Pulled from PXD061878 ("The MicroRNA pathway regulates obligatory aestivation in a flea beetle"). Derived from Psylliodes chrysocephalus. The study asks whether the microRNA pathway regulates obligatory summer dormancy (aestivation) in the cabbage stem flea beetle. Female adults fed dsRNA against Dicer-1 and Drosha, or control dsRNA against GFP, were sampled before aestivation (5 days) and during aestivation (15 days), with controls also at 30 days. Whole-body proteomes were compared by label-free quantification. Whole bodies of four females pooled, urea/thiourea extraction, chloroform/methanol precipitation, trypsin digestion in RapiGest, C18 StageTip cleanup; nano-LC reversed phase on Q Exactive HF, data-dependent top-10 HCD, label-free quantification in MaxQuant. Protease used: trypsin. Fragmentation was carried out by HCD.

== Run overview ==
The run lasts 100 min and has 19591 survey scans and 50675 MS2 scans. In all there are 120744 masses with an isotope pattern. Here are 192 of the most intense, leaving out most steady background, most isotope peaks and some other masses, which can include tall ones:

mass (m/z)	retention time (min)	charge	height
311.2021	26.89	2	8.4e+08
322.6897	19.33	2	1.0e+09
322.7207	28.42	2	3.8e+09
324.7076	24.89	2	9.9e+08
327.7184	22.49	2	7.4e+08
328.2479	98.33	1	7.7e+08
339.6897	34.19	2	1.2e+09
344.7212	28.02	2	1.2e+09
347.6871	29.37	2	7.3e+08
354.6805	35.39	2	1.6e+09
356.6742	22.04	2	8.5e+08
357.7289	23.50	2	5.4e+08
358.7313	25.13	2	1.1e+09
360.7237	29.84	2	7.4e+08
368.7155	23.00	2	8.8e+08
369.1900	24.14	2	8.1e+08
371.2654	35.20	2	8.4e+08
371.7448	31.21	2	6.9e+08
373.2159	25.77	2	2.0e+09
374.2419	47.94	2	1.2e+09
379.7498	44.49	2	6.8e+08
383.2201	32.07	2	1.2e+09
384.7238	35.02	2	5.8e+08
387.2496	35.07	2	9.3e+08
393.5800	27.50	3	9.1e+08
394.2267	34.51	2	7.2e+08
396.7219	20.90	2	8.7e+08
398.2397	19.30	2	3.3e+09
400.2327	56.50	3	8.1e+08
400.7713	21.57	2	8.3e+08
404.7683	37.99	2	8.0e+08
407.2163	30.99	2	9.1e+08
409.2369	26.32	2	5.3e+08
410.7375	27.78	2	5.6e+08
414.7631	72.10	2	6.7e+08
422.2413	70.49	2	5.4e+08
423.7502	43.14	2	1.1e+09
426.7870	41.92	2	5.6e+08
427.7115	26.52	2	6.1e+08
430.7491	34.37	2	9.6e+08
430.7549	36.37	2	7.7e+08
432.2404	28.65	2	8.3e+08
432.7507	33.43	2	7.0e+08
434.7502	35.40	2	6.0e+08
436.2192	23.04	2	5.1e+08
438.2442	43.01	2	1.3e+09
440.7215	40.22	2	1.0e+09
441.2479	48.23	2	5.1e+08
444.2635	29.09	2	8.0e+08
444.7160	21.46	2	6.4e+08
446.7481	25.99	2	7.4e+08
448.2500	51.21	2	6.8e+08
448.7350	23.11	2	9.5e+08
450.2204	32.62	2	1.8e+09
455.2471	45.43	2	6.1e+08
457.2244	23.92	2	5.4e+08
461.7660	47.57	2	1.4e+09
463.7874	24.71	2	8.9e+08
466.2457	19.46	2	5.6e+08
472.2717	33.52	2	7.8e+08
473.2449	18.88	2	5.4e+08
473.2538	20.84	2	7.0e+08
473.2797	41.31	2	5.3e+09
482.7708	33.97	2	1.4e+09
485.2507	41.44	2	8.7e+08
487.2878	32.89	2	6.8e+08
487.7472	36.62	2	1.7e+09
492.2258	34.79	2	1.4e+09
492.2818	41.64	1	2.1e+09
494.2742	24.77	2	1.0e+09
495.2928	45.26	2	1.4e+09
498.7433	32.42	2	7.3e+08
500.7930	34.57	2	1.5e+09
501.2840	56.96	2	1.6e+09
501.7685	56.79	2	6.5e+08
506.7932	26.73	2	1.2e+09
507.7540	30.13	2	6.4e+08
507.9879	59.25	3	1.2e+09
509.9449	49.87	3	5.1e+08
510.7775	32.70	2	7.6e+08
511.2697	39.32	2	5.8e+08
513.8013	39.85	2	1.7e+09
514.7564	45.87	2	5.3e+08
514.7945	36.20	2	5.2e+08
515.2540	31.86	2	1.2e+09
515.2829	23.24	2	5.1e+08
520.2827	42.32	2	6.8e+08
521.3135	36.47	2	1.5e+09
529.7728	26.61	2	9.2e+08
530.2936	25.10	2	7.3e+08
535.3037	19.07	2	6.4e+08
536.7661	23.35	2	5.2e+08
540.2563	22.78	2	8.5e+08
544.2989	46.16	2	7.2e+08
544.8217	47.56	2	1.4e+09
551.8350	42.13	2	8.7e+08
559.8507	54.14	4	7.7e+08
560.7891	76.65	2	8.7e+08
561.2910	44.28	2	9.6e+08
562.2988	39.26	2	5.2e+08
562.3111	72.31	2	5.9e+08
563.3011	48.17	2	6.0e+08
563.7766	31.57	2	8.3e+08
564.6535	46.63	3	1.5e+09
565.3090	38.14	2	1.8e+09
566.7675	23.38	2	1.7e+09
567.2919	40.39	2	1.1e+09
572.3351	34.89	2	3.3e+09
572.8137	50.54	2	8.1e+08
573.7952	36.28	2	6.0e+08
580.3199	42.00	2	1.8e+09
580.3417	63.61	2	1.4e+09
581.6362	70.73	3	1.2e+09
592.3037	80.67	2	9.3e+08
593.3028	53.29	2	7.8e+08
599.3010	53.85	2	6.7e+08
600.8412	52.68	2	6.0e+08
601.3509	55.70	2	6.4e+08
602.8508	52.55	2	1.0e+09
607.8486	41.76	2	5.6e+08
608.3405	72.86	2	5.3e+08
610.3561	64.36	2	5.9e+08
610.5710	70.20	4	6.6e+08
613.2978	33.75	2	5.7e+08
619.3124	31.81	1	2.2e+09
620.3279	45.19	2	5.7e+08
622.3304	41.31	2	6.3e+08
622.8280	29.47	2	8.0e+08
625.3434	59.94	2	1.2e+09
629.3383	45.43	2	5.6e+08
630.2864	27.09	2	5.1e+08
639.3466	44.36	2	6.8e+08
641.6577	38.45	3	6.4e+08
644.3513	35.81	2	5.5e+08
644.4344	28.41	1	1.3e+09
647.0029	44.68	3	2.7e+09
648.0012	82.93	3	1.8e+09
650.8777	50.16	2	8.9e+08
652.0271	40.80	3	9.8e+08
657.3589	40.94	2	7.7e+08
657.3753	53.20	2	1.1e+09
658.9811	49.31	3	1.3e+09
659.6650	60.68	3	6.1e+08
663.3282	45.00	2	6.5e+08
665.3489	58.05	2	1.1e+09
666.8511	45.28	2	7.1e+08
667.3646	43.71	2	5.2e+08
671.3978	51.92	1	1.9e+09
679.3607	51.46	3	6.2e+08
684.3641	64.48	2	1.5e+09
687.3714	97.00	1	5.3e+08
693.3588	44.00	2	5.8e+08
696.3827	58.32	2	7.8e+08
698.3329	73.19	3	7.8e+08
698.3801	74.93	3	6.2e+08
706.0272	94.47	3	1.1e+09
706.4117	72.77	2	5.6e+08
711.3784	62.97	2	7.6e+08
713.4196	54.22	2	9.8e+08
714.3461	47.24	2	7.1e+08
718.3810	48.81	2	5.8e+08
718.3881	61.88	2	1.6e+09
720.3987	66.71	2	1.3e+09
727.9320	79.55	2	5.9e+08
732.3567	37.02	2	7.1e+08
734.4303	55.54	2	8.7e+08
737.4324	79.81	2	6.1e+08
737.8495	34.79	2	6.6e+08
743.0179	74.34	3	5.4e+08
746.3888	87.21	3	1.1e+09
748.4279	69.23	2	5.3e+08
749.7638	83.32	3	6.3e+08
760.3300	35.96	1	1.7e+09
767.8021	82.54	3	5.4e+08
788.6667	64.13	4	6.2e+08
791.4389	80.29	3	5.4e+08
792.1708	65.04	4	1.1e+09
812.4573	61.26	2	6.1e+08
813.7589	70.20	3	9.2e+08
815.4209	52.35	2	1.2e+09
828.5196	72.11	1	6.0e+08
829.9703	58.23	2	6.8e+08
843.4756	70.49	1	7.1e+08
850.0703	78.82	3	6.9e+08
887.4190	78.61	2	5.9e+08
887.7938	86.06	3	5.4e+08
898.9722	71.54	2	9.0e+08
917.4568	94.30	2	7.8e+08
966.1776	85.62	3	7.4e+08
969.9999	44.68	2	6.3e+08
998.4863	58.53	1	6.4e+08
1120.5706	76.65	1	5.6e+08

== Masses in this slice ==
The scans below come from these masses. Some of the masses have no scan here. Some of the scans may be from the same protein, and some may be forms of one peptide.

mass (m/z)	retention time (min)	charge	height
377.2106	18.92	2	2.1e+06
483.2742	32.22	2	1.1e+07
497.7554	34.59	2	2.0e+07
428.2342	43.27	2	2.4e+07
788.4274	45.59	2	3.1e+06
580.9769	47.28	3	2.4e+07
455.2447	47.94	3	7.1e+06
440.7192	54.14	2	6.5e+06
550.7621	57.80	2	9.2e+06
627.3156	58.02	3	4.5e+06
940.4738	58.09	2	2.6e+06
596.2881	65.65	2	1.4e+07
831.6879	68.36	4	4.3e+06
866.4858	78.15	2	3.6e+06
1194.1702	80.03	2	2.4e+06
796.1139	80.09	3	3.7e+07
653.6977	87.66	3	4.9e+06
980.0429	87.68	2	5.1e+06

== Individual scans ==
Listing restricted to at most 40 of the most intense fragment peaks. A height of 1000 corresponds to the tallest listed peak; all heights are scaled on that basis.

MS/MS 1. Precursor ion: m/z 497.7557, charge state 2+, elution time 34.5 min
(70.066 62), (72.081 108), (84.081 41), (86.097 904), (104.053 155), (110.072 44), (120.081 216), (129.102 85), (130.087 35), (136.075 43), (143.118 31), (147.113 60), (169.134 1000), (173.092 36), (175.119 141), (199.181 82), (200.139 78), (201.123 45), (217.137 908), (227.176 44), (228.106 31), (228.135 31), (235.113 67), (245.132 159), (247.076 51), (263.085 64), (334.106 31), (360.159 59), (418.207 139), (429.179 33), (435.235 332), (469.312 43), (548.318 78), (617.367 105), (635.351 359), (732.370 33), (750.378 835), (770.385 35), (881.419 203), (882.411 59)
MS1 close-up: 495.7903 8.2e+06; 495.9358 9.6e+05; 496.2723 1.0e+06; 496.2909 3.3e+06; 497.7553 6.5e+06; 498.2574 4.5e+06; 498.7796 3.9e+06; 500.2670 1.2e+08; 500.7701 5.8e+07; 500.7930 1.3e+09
Plausible peptides:
1) LMDSLPYR 0.99
Ion assignments:
  217.137 a2
  86.097 Imm-L/I
  750.378 y6
  635.351 y5
  435.235 y3
  881.419 y7
  245.132 b2
  104.053 Imm-M
  175.119 y1
  418.207 y3-17
  548.318 y4
  70.066 Imm-P
  360.159 b3
  247.076 int. MD
  201.123 int. SL
  136.075 Imm-Y
  429.179 b4-18
  732.370 y6-18
  334.106 int. MDS

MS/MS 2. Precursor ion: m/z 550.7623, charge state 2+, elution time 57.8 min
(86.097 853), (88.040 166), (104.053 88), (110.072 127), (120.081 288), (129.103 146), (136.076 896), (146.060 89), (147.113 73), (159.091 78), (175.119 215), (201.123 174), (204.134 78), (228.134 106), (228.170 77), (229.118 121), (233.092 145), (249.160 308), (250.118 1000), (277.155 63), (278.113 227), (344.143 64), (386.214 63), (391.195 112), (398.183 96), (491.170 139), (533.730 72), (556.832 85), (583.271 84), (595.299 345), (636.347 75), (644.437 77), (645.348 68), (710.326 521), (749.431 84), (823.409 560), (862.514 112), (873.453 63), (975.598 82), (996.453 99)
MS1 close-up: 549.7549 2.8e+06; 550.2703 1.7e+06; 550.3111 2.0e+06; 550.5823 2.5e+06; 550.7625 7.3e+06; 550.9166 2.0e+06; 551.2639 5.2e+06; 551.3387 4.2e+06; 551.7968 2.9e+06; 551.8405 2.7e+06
Plausible peptides:
1) NYLDSFWR 0.99
Ion assignments:
  250.118 a2
  136.076 Imm-Y
  86.097 Imm-L/I
  823.409 y6
  710.326 y5
  595.299 y4
  249.160 int. YL-28
  120.081 Imm-F
  278.113 b2
  175.119 y1
  201.123 int. LD-28
  88.040 Imm-D
  229.118 int. LD
  391.195 b3
  159.091 Imm-W
  277.155 int. YL

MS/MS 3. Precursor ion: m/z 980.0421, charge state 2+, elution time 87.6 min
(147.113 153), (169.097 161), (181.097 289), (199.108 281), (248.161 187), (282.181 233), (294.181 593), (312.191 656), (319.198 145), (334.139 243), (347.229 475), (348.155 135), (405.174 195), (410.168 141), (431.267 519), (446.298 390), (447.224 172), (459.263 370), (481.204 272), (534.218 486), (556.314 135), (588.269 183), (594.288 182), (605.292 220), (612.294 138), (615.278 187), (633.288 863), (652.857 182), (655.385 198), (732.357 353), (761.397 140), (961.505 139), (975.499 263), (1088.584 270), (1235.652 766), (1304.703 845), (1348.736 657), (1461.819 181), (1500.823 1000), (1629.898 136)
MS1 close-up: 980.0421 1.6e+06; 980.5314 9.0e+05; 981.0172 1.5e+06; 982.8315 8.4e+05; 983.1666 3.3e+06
Plausible peptides:
1) PTLFPVPSFVLNC(+57.02)LLNK 0.90
Ion assignments:
  1500.823 y13
  1304.703 y11
  312.191 b3
  294.181 b3-18
  431.267 a4
  459.263 b4
  181.097 b2-18
  199.108 b2
  655.385 b6
  652.857 y11^2+
  147.113 y1
  761.397 y6
  556.314 b5

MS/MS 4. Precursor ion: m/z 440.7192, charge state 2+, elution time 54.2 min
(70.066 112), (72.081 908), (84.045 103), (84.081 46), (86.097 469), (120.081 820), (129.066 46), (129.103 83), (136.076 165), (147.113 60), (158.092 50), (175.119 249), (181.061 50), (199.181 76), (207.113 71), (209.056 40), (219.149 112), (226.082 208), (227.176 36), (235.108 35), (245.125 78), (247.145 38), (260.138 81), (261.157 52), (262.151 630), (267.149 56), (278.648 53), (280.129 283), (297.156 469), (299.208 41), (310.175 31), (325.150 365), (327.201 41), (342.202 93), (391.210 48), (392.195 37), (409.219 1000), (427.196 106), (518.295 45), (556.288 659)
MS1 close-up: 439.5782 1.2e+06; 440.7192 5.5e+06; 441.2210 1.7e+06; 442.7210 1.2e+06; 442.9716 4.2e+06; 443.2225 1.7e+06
Plausible peptides:
1) (-17.03)-QNVFFSR 0.99
Ion assignments:
  409.219 y3
  72.081 Imm-V
  120.081 Imm-F
  556.288 y4
  262.151 y2
  297.156 a3
  325.150 b3
  175.119 y1
  226.082 b2
  219.149 int. VF-28
  84.045 a1
  245.125 y2-17
  207.113 int. FS-28
  278.648 y4^2+
  158.092 y1-17
  391.210 y3-18
  209.056 b2-17
  247.145 int. VF
  392.195 y3-17
  235.108 int. FS

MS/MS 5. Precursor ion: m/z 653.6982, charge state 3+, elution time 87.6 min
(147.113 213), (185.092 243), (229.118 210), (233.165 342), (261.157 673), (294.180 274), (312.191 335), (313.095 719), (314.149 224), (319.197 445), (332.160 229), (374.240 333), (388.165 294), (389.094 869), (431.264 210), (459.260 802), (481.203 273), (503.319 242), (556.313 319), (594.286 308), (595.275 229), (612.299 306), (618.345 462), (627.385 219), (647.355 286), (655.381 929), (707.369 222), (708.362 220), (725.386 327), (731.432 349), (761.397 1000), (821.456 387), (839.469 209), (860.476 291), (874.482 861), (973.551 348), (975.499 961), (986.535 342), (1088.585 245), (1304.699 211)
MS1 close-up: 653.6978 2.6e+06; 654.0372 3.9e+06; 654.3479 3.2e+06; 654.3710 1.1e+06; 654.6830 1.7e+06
Same neutral mass as scan 3, in a different charge state and at about the same time. Recurring here: that scan's b3, b4, b5, b6, y1, y6 and y11.
Plausible peptides:
1) PTLFPVPSFVLNC(+57.02)LLNK 0.99
Ion assignments:
  761.397 y6
  655.381 b6
  874.482 y7
  459.260 b4
  261.157 y2
  821.456 b8-18
  973.551 y8
  986.535 b9
  312.191 b3
  374.240 y3
  556.313 b5
  388.165 int. LNC(+57.02)
  647.355 y5
  294.180 b3-18
  185.092 int. PS
  332.160 int. PSF
  314.149 int. PSF-18
  627.385 a6
  147.113 y1
  1304.699 y11
  431.264 a4
  839.469 b8

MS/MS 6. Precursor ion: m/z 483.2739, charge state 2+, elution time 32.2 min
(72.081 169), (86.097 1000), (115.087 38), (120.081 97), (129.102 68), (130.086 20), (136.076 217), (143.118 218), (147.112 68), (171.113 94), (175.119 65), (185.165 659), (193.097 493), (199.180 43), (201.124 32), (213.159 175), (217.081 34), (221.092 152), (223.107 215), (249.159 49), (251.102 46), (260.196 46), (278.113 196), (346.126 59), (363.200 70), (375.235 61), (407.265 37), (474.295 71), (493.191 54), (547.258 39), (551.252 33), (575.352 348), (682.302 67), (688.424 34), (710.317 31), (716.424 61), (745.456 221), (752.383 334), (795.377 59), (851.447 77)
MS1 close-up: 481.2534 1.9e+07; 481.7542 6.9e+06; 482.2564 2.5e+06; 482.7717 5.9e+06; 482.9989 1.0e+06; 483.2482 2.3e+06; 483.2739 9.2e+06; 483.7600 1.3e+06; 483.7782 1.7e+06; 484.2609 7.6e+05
Plausible peptides:
1) GYGITVISR 0.99
Ion assignments:
  86.097 Imm-L/I
  185.165 int. VI-28
  193.097 a2
  575.352 y5
  745.456 y7
  143.118 int. GI-28
  136.076 Imm-Y
  278.113 b3
  213.159 int. VI
  72.081 Imm-V
  221.092 b2
  171.113 int. GI
  175.119 y1
  375.235 y3
  201.124 int. TV

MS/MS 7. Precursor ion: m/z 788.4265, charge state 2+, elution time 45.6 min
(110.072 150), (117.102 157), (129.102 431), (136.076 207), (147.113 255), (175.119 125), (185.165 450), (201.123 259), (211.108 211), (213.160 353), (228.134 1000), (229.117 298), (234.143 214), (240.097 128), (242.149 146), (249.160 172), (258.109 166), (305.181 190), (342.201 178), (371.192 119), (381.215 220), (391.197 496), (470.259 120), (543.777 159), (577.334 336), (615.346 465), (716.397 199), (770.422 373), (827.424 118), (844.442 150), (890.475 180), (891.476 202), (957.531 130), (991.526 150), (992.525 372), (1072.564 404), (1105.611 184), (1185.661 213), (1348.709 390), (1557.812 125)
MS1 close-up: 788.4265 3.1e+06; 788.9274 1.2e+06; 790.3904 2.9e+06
Plausible peptides:
1) VQYIDIQTPNVTGK 0.99
Ion assignments:
  228.134 b2
  391.197 b3
  615.346 y6
  129.102 y1-18
  1072.564 y10
  1348.709 y12
  229.117 int. ID
  201.123 int. VT
  147.113 y1
  211.108 b2-17
  136.076 Imm-Y
  716.397 y7
  305.181 y3
  242.149 int. IQ
  957.531 y9
  827.424 y8-17
Likely co-fragmented peptide: VLEQLTGQQPVFSK [z=2] - b2 213.160, y2 234.143, b3 342.201, y3 381.215, b4 470.259, y5 577.334, y8 890.475, y9 991.526

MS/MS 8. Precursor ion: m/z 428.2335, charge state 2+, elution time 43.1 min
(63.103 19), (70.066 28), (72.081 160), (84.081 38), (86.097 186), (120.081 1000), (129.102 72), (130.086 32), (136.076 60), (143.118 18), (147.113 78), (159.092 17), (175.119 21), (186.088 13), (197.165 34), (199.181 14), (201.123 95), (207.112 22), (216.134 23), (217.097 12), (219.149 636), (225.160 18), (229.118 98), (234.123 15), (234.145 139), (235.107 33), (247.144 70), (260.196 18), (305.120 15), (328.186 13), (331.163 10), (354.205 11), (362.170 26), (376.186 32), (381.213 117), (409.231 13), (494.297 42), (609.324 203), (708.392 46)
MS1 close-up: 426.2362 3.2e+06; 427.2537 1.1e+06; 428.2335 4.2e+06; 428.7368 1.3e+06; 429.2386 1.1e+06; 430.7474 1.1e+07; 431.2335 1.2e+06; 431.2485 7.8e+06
Plausible peptides:
1) FVDIFSK 0.99
Ion assignments:
  120.081 Imm-F
  219.149 a2
  609.324 y5
  86.097 Imm-L/I
  72.081 Imm-V
  234.145 y2
  381.213 y3
  229.118 int. DI
  201.123 int. DI-28
  147.113 y1
  129.102 y1-18
  247.144 b2
  708.392 y6
  494.297 y4
  84.081 Imm-K-17
  235.107 int. FS
  376.186 int. DIF
  130.086 y1-17
  362.170 b3
  216.134 y2-18
  207.112 int. FS-28
  328.186 int. VDI
  217.097 int. FS-18

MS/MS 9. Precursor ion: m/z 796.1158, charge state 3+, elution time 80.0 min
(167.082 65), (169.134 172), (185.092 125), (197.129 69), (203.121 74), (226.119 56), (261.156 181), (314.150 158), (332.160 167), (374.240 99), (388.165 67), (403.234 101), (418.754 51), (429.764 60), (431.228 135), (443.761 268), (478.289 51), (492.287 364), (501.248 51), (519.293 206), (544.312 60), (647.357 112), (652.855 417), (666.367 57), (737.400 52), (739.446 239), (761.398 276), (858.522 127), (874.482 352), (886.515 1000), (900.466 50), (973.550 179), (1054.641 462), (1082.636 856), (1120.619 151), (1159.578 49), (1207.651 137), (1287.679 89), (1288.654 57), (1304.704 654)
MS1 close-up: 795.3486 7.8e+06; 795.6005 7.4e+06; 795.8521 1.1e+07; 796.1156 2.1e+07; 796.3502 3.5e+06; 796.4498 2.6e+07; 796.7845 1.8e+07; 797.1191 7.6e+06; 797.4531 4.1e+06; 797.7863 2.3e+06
Relative to scan 5, this peptide measures about 427.25 Da heavier. Shared peaks include scan 5's y2, y3, y5, y6, y7, y8 and y11. Shifted by that mass: that scan's b3 to 739.446 (b7 here), b4 to 886.515 (b8 here), b6 to 1082.636 (b10 here).
Plausible peptides:
1) ALSRPTLFPVPSFVLNC(+57.02)LLNK 0.99
Ion assignments:
  886.515 b8
  1082.636 b10
  1304.704 y11
  1054.641 a10
  652.855 y11^2+
  492.287 b9^2+
  874.482 y7
  761.398 y6
  443.761 b8^2+
  739.446 b7
  261.156 y2
  973.550 y8
  169.134 int. PV-28
  332.160 int. PSF
  314.150 int. PSF-18
  1120.619 y9
  1207.651 y10
  431.228 int. VPSF
  858.522 a8
  185.092 int. PS
  647.357 y5
  374.240 y3
  1287.679 y11-17
  197.129 int. PV
  388.165 int. LNC(+57.02)
  167.082 int. PS-18
  544.312 int. PSFVL
  501.248 int. LNC(+57.02)L

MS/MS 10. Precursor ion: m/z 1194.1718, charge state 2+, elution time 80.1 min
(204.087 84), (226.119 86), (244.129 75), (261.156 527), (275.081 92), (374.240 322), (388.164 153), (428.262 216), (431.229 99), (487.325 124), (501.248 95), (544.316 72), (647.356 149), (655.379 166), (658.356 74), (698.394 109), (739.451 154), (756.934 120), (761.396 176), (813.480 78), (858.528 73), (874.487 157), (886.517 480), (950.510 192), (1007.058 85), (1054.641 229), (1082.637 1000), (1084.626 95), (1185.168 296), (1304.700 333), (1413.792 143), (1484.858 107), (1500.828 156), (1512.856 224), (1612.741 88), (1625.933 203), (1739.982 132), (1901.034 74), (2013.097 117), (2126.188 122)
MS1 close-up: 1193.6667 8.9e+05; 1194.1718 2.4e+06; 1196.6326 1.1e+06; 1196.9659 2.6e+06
Plausible peptides:
1) ALSRPTLFPVPSFVLNC(+57.02)LLNK with an M+1 precursor 0.99
Ion assignments:
  1082.637 b10
  261.156 y2
  886.517 b8
  1304.700 y11
  374.240 y3
  1185.168 precursor-17^2+
  1054.641 a10
  1512.856 b14
  428.262 b4
  1625.933 b15
  950.510 b17^2+
  761.396 y6
  655.379 int. PTLFPV
  874.487 y7
  1500.828 y13
  739.451 b7
  388.164 int. LNC(+57.02)
  647.356 y5
  1413.792 b13
  1739.982 b16
  487.325 y4
  2126.188 b19
  756.934 b14^2+
  2013.097 b18
  698.394 b13-18^2+
  1484.858 a14
  431.229 int. VPSF
  501.248 int. LNC(+57.02)L
  275.081 int. NC(+57.02)
  1007.058 b18^2+
  813.480 b15^2+
  244.129 y2-17
  658.356 int. PSFVLN
  544.316 int. PSFVL

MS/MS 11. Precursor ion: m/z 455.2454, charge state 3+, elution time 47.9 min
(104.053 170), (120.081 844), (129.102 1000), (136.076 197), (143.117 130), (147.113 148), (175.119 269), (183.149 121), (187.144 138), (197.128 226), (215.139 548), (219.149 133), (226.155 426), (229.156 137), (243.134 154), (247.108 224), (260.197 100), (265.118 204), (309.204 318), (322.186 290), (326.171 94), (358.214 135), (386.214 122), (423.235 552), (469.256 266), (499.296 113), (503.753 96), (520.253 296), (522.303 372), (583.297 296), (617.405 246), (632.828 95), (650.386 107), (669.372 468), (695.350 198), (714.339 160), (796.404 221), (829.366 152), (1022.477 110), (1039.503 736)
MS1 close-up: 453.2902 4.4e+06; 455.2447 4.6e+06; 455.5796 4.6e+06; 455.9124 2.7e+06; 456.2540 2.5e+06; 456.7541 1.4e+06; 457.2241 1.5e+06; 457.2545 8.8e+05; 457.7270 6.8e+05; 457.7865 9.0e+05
Plausible peptides:
1) VPKPLDMNFFR 0.99
Ion assignments:
  120.081 Imm-F
  1039.503 y8
  583.297 y4
  520.253 y8^2+
  322.186 y2
  175.119 y1
  469.256 y3
  197.128 b2
  104.053 Imm-M
  714.339 y5
  829.366 y6
  1022.477 y8-17
  650.386 b6
  632.828 y10^2+
  326.171 int. PLD

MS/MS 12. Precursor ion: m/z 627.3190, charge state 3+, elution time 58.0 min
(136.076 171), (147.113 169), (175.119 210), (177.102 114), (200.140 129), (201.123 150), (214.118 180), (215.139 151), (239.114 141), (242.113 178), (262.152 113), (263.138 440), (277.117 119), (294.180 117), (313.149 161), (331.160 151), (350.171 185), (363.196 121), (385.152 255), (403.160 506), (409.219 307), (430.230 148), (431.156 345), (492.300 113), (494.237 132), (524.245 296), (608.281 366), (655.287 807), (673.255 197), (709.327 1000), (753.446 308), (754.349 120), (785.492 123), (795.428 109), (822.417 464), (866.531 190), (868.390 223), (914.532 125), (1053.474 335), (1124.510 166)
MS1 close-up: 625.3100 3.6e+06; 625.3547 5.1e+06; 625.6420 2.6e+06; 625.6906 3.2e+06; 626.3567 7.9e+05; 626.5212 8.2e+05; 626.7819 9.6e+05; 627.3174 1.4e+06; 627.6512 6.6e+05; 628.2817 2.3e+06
Plausible peptides:
1) GTTAVVNLAGQNVMDFSR 0.99
Ion assignments:
  655.287 y5
  1053.474 y9
  409.219 y3
  524.245 y4
  868.390 y7
  175.119 y1
  242.113 b3-18
  1124.510 y10
  313.149 b4-18
  331.160 b4
  430.230 b5
  754.349 y6
  262.152 y2

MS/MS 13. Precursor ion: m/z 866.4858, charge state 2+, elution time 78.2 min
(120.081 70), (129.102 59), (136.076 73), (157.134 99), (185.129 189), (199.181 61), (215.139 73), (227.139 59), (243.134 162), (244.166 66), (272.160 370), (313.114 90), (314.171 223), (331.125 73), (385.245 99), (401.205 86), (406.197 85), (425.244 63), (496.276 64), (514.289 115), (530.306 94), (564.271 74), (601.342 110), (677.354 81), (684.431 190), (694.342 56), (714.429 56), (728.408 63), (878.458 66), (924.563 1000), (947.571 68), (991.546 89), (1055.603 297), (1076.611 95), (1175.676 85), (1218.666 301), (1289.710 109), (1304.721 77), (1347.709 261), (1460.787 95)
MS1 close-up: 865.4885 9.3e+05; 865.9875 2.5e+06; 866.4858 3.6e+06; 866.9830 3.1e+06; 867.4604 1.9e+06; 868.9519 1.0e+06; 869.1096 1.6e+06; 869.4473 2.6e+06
Plausible peptides:
1) ALEIEVEYVPIDVLK with an M+2 precursor 0.55
Ion assignments:
  314.171 b3
  684.431 y6
  185.129 b2
  157.134 a2
  136.076 Imm-Y
  129.102 y1-18

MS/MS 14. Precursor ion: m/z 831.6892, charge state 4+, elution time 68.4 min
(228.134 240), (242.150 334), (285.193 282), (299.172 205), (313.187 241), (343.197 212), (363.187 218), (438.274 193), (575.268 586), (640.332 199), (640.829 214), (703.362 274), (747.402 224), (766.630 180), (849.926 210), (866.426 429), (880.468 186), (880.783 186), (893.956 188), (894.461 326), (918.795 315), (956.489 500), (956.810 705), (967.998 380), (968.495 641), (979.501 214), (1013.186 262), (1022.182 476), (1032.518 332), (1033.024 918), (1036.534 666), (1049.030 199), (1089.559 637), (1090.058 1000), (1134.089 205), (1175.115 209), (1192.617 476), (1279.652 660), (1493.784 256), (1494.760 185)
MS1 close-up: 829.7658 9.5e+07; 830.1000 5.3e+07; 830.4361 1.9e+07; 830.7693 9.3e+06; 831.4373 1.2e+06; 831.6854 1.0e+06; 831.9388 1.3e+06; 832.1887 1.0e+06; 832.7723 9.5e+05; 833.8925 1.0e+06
Plausible peptides:
1) TLAGLIDNATC(+57.02)KPEVFVTISGVGIYKPDSEK with an M+1 precursor 0.90
Ion assignments:
  1036.534 y9
  1279.652 y12
  575.268 y5
  956.489 y26^3+
  1192.617 y11
  866.426 y7
  242.150 int. LAG
  918.795 y25^3+
  703.362 y6
  1013.186 y28^3+
  1493.784 y14
  747.402 y14^2+
  363.187 y3
  640.829 y12^2+ isotope
  979.501 y8
  343.197 b4
  640.332 y12^2+
  438.274 b5-18

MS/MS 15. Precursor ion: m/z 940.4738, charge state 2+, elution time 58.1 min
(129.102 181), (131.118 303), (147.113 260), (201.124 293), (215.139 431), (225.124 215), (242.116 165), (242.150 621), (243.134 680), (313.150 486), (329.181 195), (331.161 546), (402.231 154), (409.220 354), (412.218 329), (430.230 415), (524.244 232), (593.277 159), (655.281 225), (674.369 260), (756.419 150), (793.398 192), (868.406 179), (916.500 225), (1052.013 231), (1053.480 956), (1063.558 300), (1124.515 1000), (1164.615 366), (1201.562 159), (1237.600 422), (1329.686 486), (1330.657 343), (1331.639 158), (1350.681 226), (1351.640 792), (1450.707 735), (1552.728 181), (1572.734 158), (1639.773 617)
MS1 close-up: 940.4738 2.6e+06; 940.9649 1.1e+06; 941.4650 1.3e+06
Same neutral mass as scan 12, in a different charge state and at about the same time. Recurring here: that scan's b4, b5, y3, y4, y5, y7, y9 and y10.
Plausible peptides:
1) GTTAVVNLAGQNVMDFSR 0.99
Ion assignments:
  1124.515 y10
  1053.480 y9
  1351.640 y12
  1450.707 y13
  331.161 b4
  313.150 b4-18
  1237.600 y11
  430.230 b5
  409.220 y3
  412.218 b5-18
  524.244 y4
  655.281 y5
  868.406 y7
  242.116 b3-18
  402.231 a5
  756.419 b8
Likely co-fragmented peptide: LQSSDGETFEIDVEIAK [z=2] - y1 147.113, b2 242.150, b3 329.181, y6 674.369, y8 916.500, y10 1164.615, y12 1350.681, y14 1552.728, y15 1639.773

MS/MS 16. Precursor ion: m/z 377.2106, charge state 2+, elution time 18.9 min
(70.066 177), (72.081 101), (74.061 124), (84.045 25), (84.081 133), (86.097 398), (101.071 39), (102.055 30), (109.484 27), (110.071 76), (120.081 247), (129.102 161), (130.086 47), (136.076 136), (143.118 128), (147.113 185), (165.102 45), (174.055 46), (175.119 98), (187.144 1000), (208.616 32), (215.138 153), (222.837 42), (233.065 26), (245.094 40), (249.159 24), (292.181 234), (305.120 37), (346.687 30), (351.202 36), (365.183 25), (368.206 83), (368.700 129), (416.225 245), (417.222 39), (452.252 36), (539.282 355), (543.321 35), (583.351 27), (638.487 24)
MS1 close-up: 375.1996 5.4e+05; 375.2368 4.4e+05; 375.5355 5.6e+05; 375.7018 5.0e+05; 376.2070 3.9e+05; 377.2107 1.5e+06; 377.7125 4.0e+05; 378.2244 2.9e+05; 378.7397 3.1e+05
Plausible peptides:
1) TLSTGFK 0.95
Ion assignments:
  187.144 a2
  86.097 Imm-L/I
  539.282 y5
  120.081 Imm-F
  147.113 y1
  129.102 y1-18
  215.138 b2
  84.081 Imm-K-17
  368.700 precursor-17^2+
  74.061 a1
  368.206 precursor-18^2+
  130.086 y1-17
  452.252 y4
  351.202 y3

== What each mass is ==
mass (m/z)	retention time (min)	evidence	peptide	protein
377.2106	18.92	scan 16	TLSTGFK	Epimerase family protein SDR39U1 (A0A9P0DBH0)
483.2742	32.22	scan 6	GYGITVISR	Epimerase family protein SDR39U1 (A0A9P0DBH0)
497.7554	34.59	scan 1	LMDSLPYR	Glutathione S-transferase (A0A9P0GFW6)
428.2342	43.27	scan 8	FVDIFSK	Glutathione S-transferase (A0A9P0GFW6)
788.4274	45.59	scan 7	VQYIDIQTPNVTGK	Calpain catalytic domain-containing protein (A0A9P0CW65)
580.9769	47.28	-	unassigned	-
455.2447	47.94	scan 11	VPKPLDMNFFR	Calpain catalytic domain-containing protein (A0A9P0CW65)
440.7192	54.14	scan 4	(-17.03)-QNVFFSR	Epimerase family protein SDR39U1 (A0A9P0DBH0)
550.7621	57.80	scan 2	NYLDSFWR	Calpain catalytic domain-containing protein (A0A9P0CW65)
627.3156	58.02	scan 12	GTTAVVNLAGQNVMDFSR	Epimerase family protein SDR39U1 (A0A9P0DBH0)
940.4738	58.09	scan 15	GTTAVVNLAGQNVMDFSR	Epimerase family protein SDR39U1 (A0A9P0DBH0)
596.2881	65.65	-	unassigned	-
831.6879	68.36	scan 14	TLAGLIDNATC(+57.02)KPEVFVTISGVGIYKPDSEK with an M+1 precursor	Epimerase family protein SDR39U1 (A0A9P0DBH0)
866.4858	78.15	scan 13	ALEIEVEYVPIDVLK with an M+2 precursor (uncertain)	Glutathione S-transferase (A0A9P0GFW6), if the peptide is right
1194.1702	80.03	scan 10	ALSRPTLFPVPSFVLNC(+57.02)LLNK with an M+1 precursor	Epimerase family protein SDR39U1 (A0A9P0DBH0)
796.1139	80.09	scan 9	ALSRPTLFPVPSFVLNC(+57.02)LLNK	Epimerase family protein SDR39U1 (A0A9P0DBH0)
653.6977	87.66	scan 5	PTLFPVPSFVLNC(+57.02)LLNK	Epimerase family protein SDR39U1 (A0A9P0DBH0)
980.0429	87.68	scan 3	PTLFPVPSFVLNC(+57.02)LLNK	Epimerase family protein SDR39U1 (A0A9P0DBH0)

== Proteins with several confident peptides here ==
- Scans 1 and 8: 2 peptides of Glutathione S-transferase (PSYICH_LOCUS8846, A0A9P0GFW6). These scans cover residues 189-196 and 206-212 of its 216 residues. Scan 13 may belong here too.
- Scans 2, 7 and 11: 3 peptides of Calpain catalytic domain-containing protein (PSYICH_LOCUS6210, A0A9P0CW65). These scans cover residues 478-491, 596-603 and 661-671 of its 875 residues.
- Scans 3, 4, 5, 6, 9, 10, 12, 14, 15 and 16: 7 peptides of Epimerase family protein SDR39U1 (PSYICH_LOCUS15132, A0A9P0DBH0). These scans cover residues 36-44, 64-81, 89-95, 101-131, 252-272 and 289-295 of its 311 residues.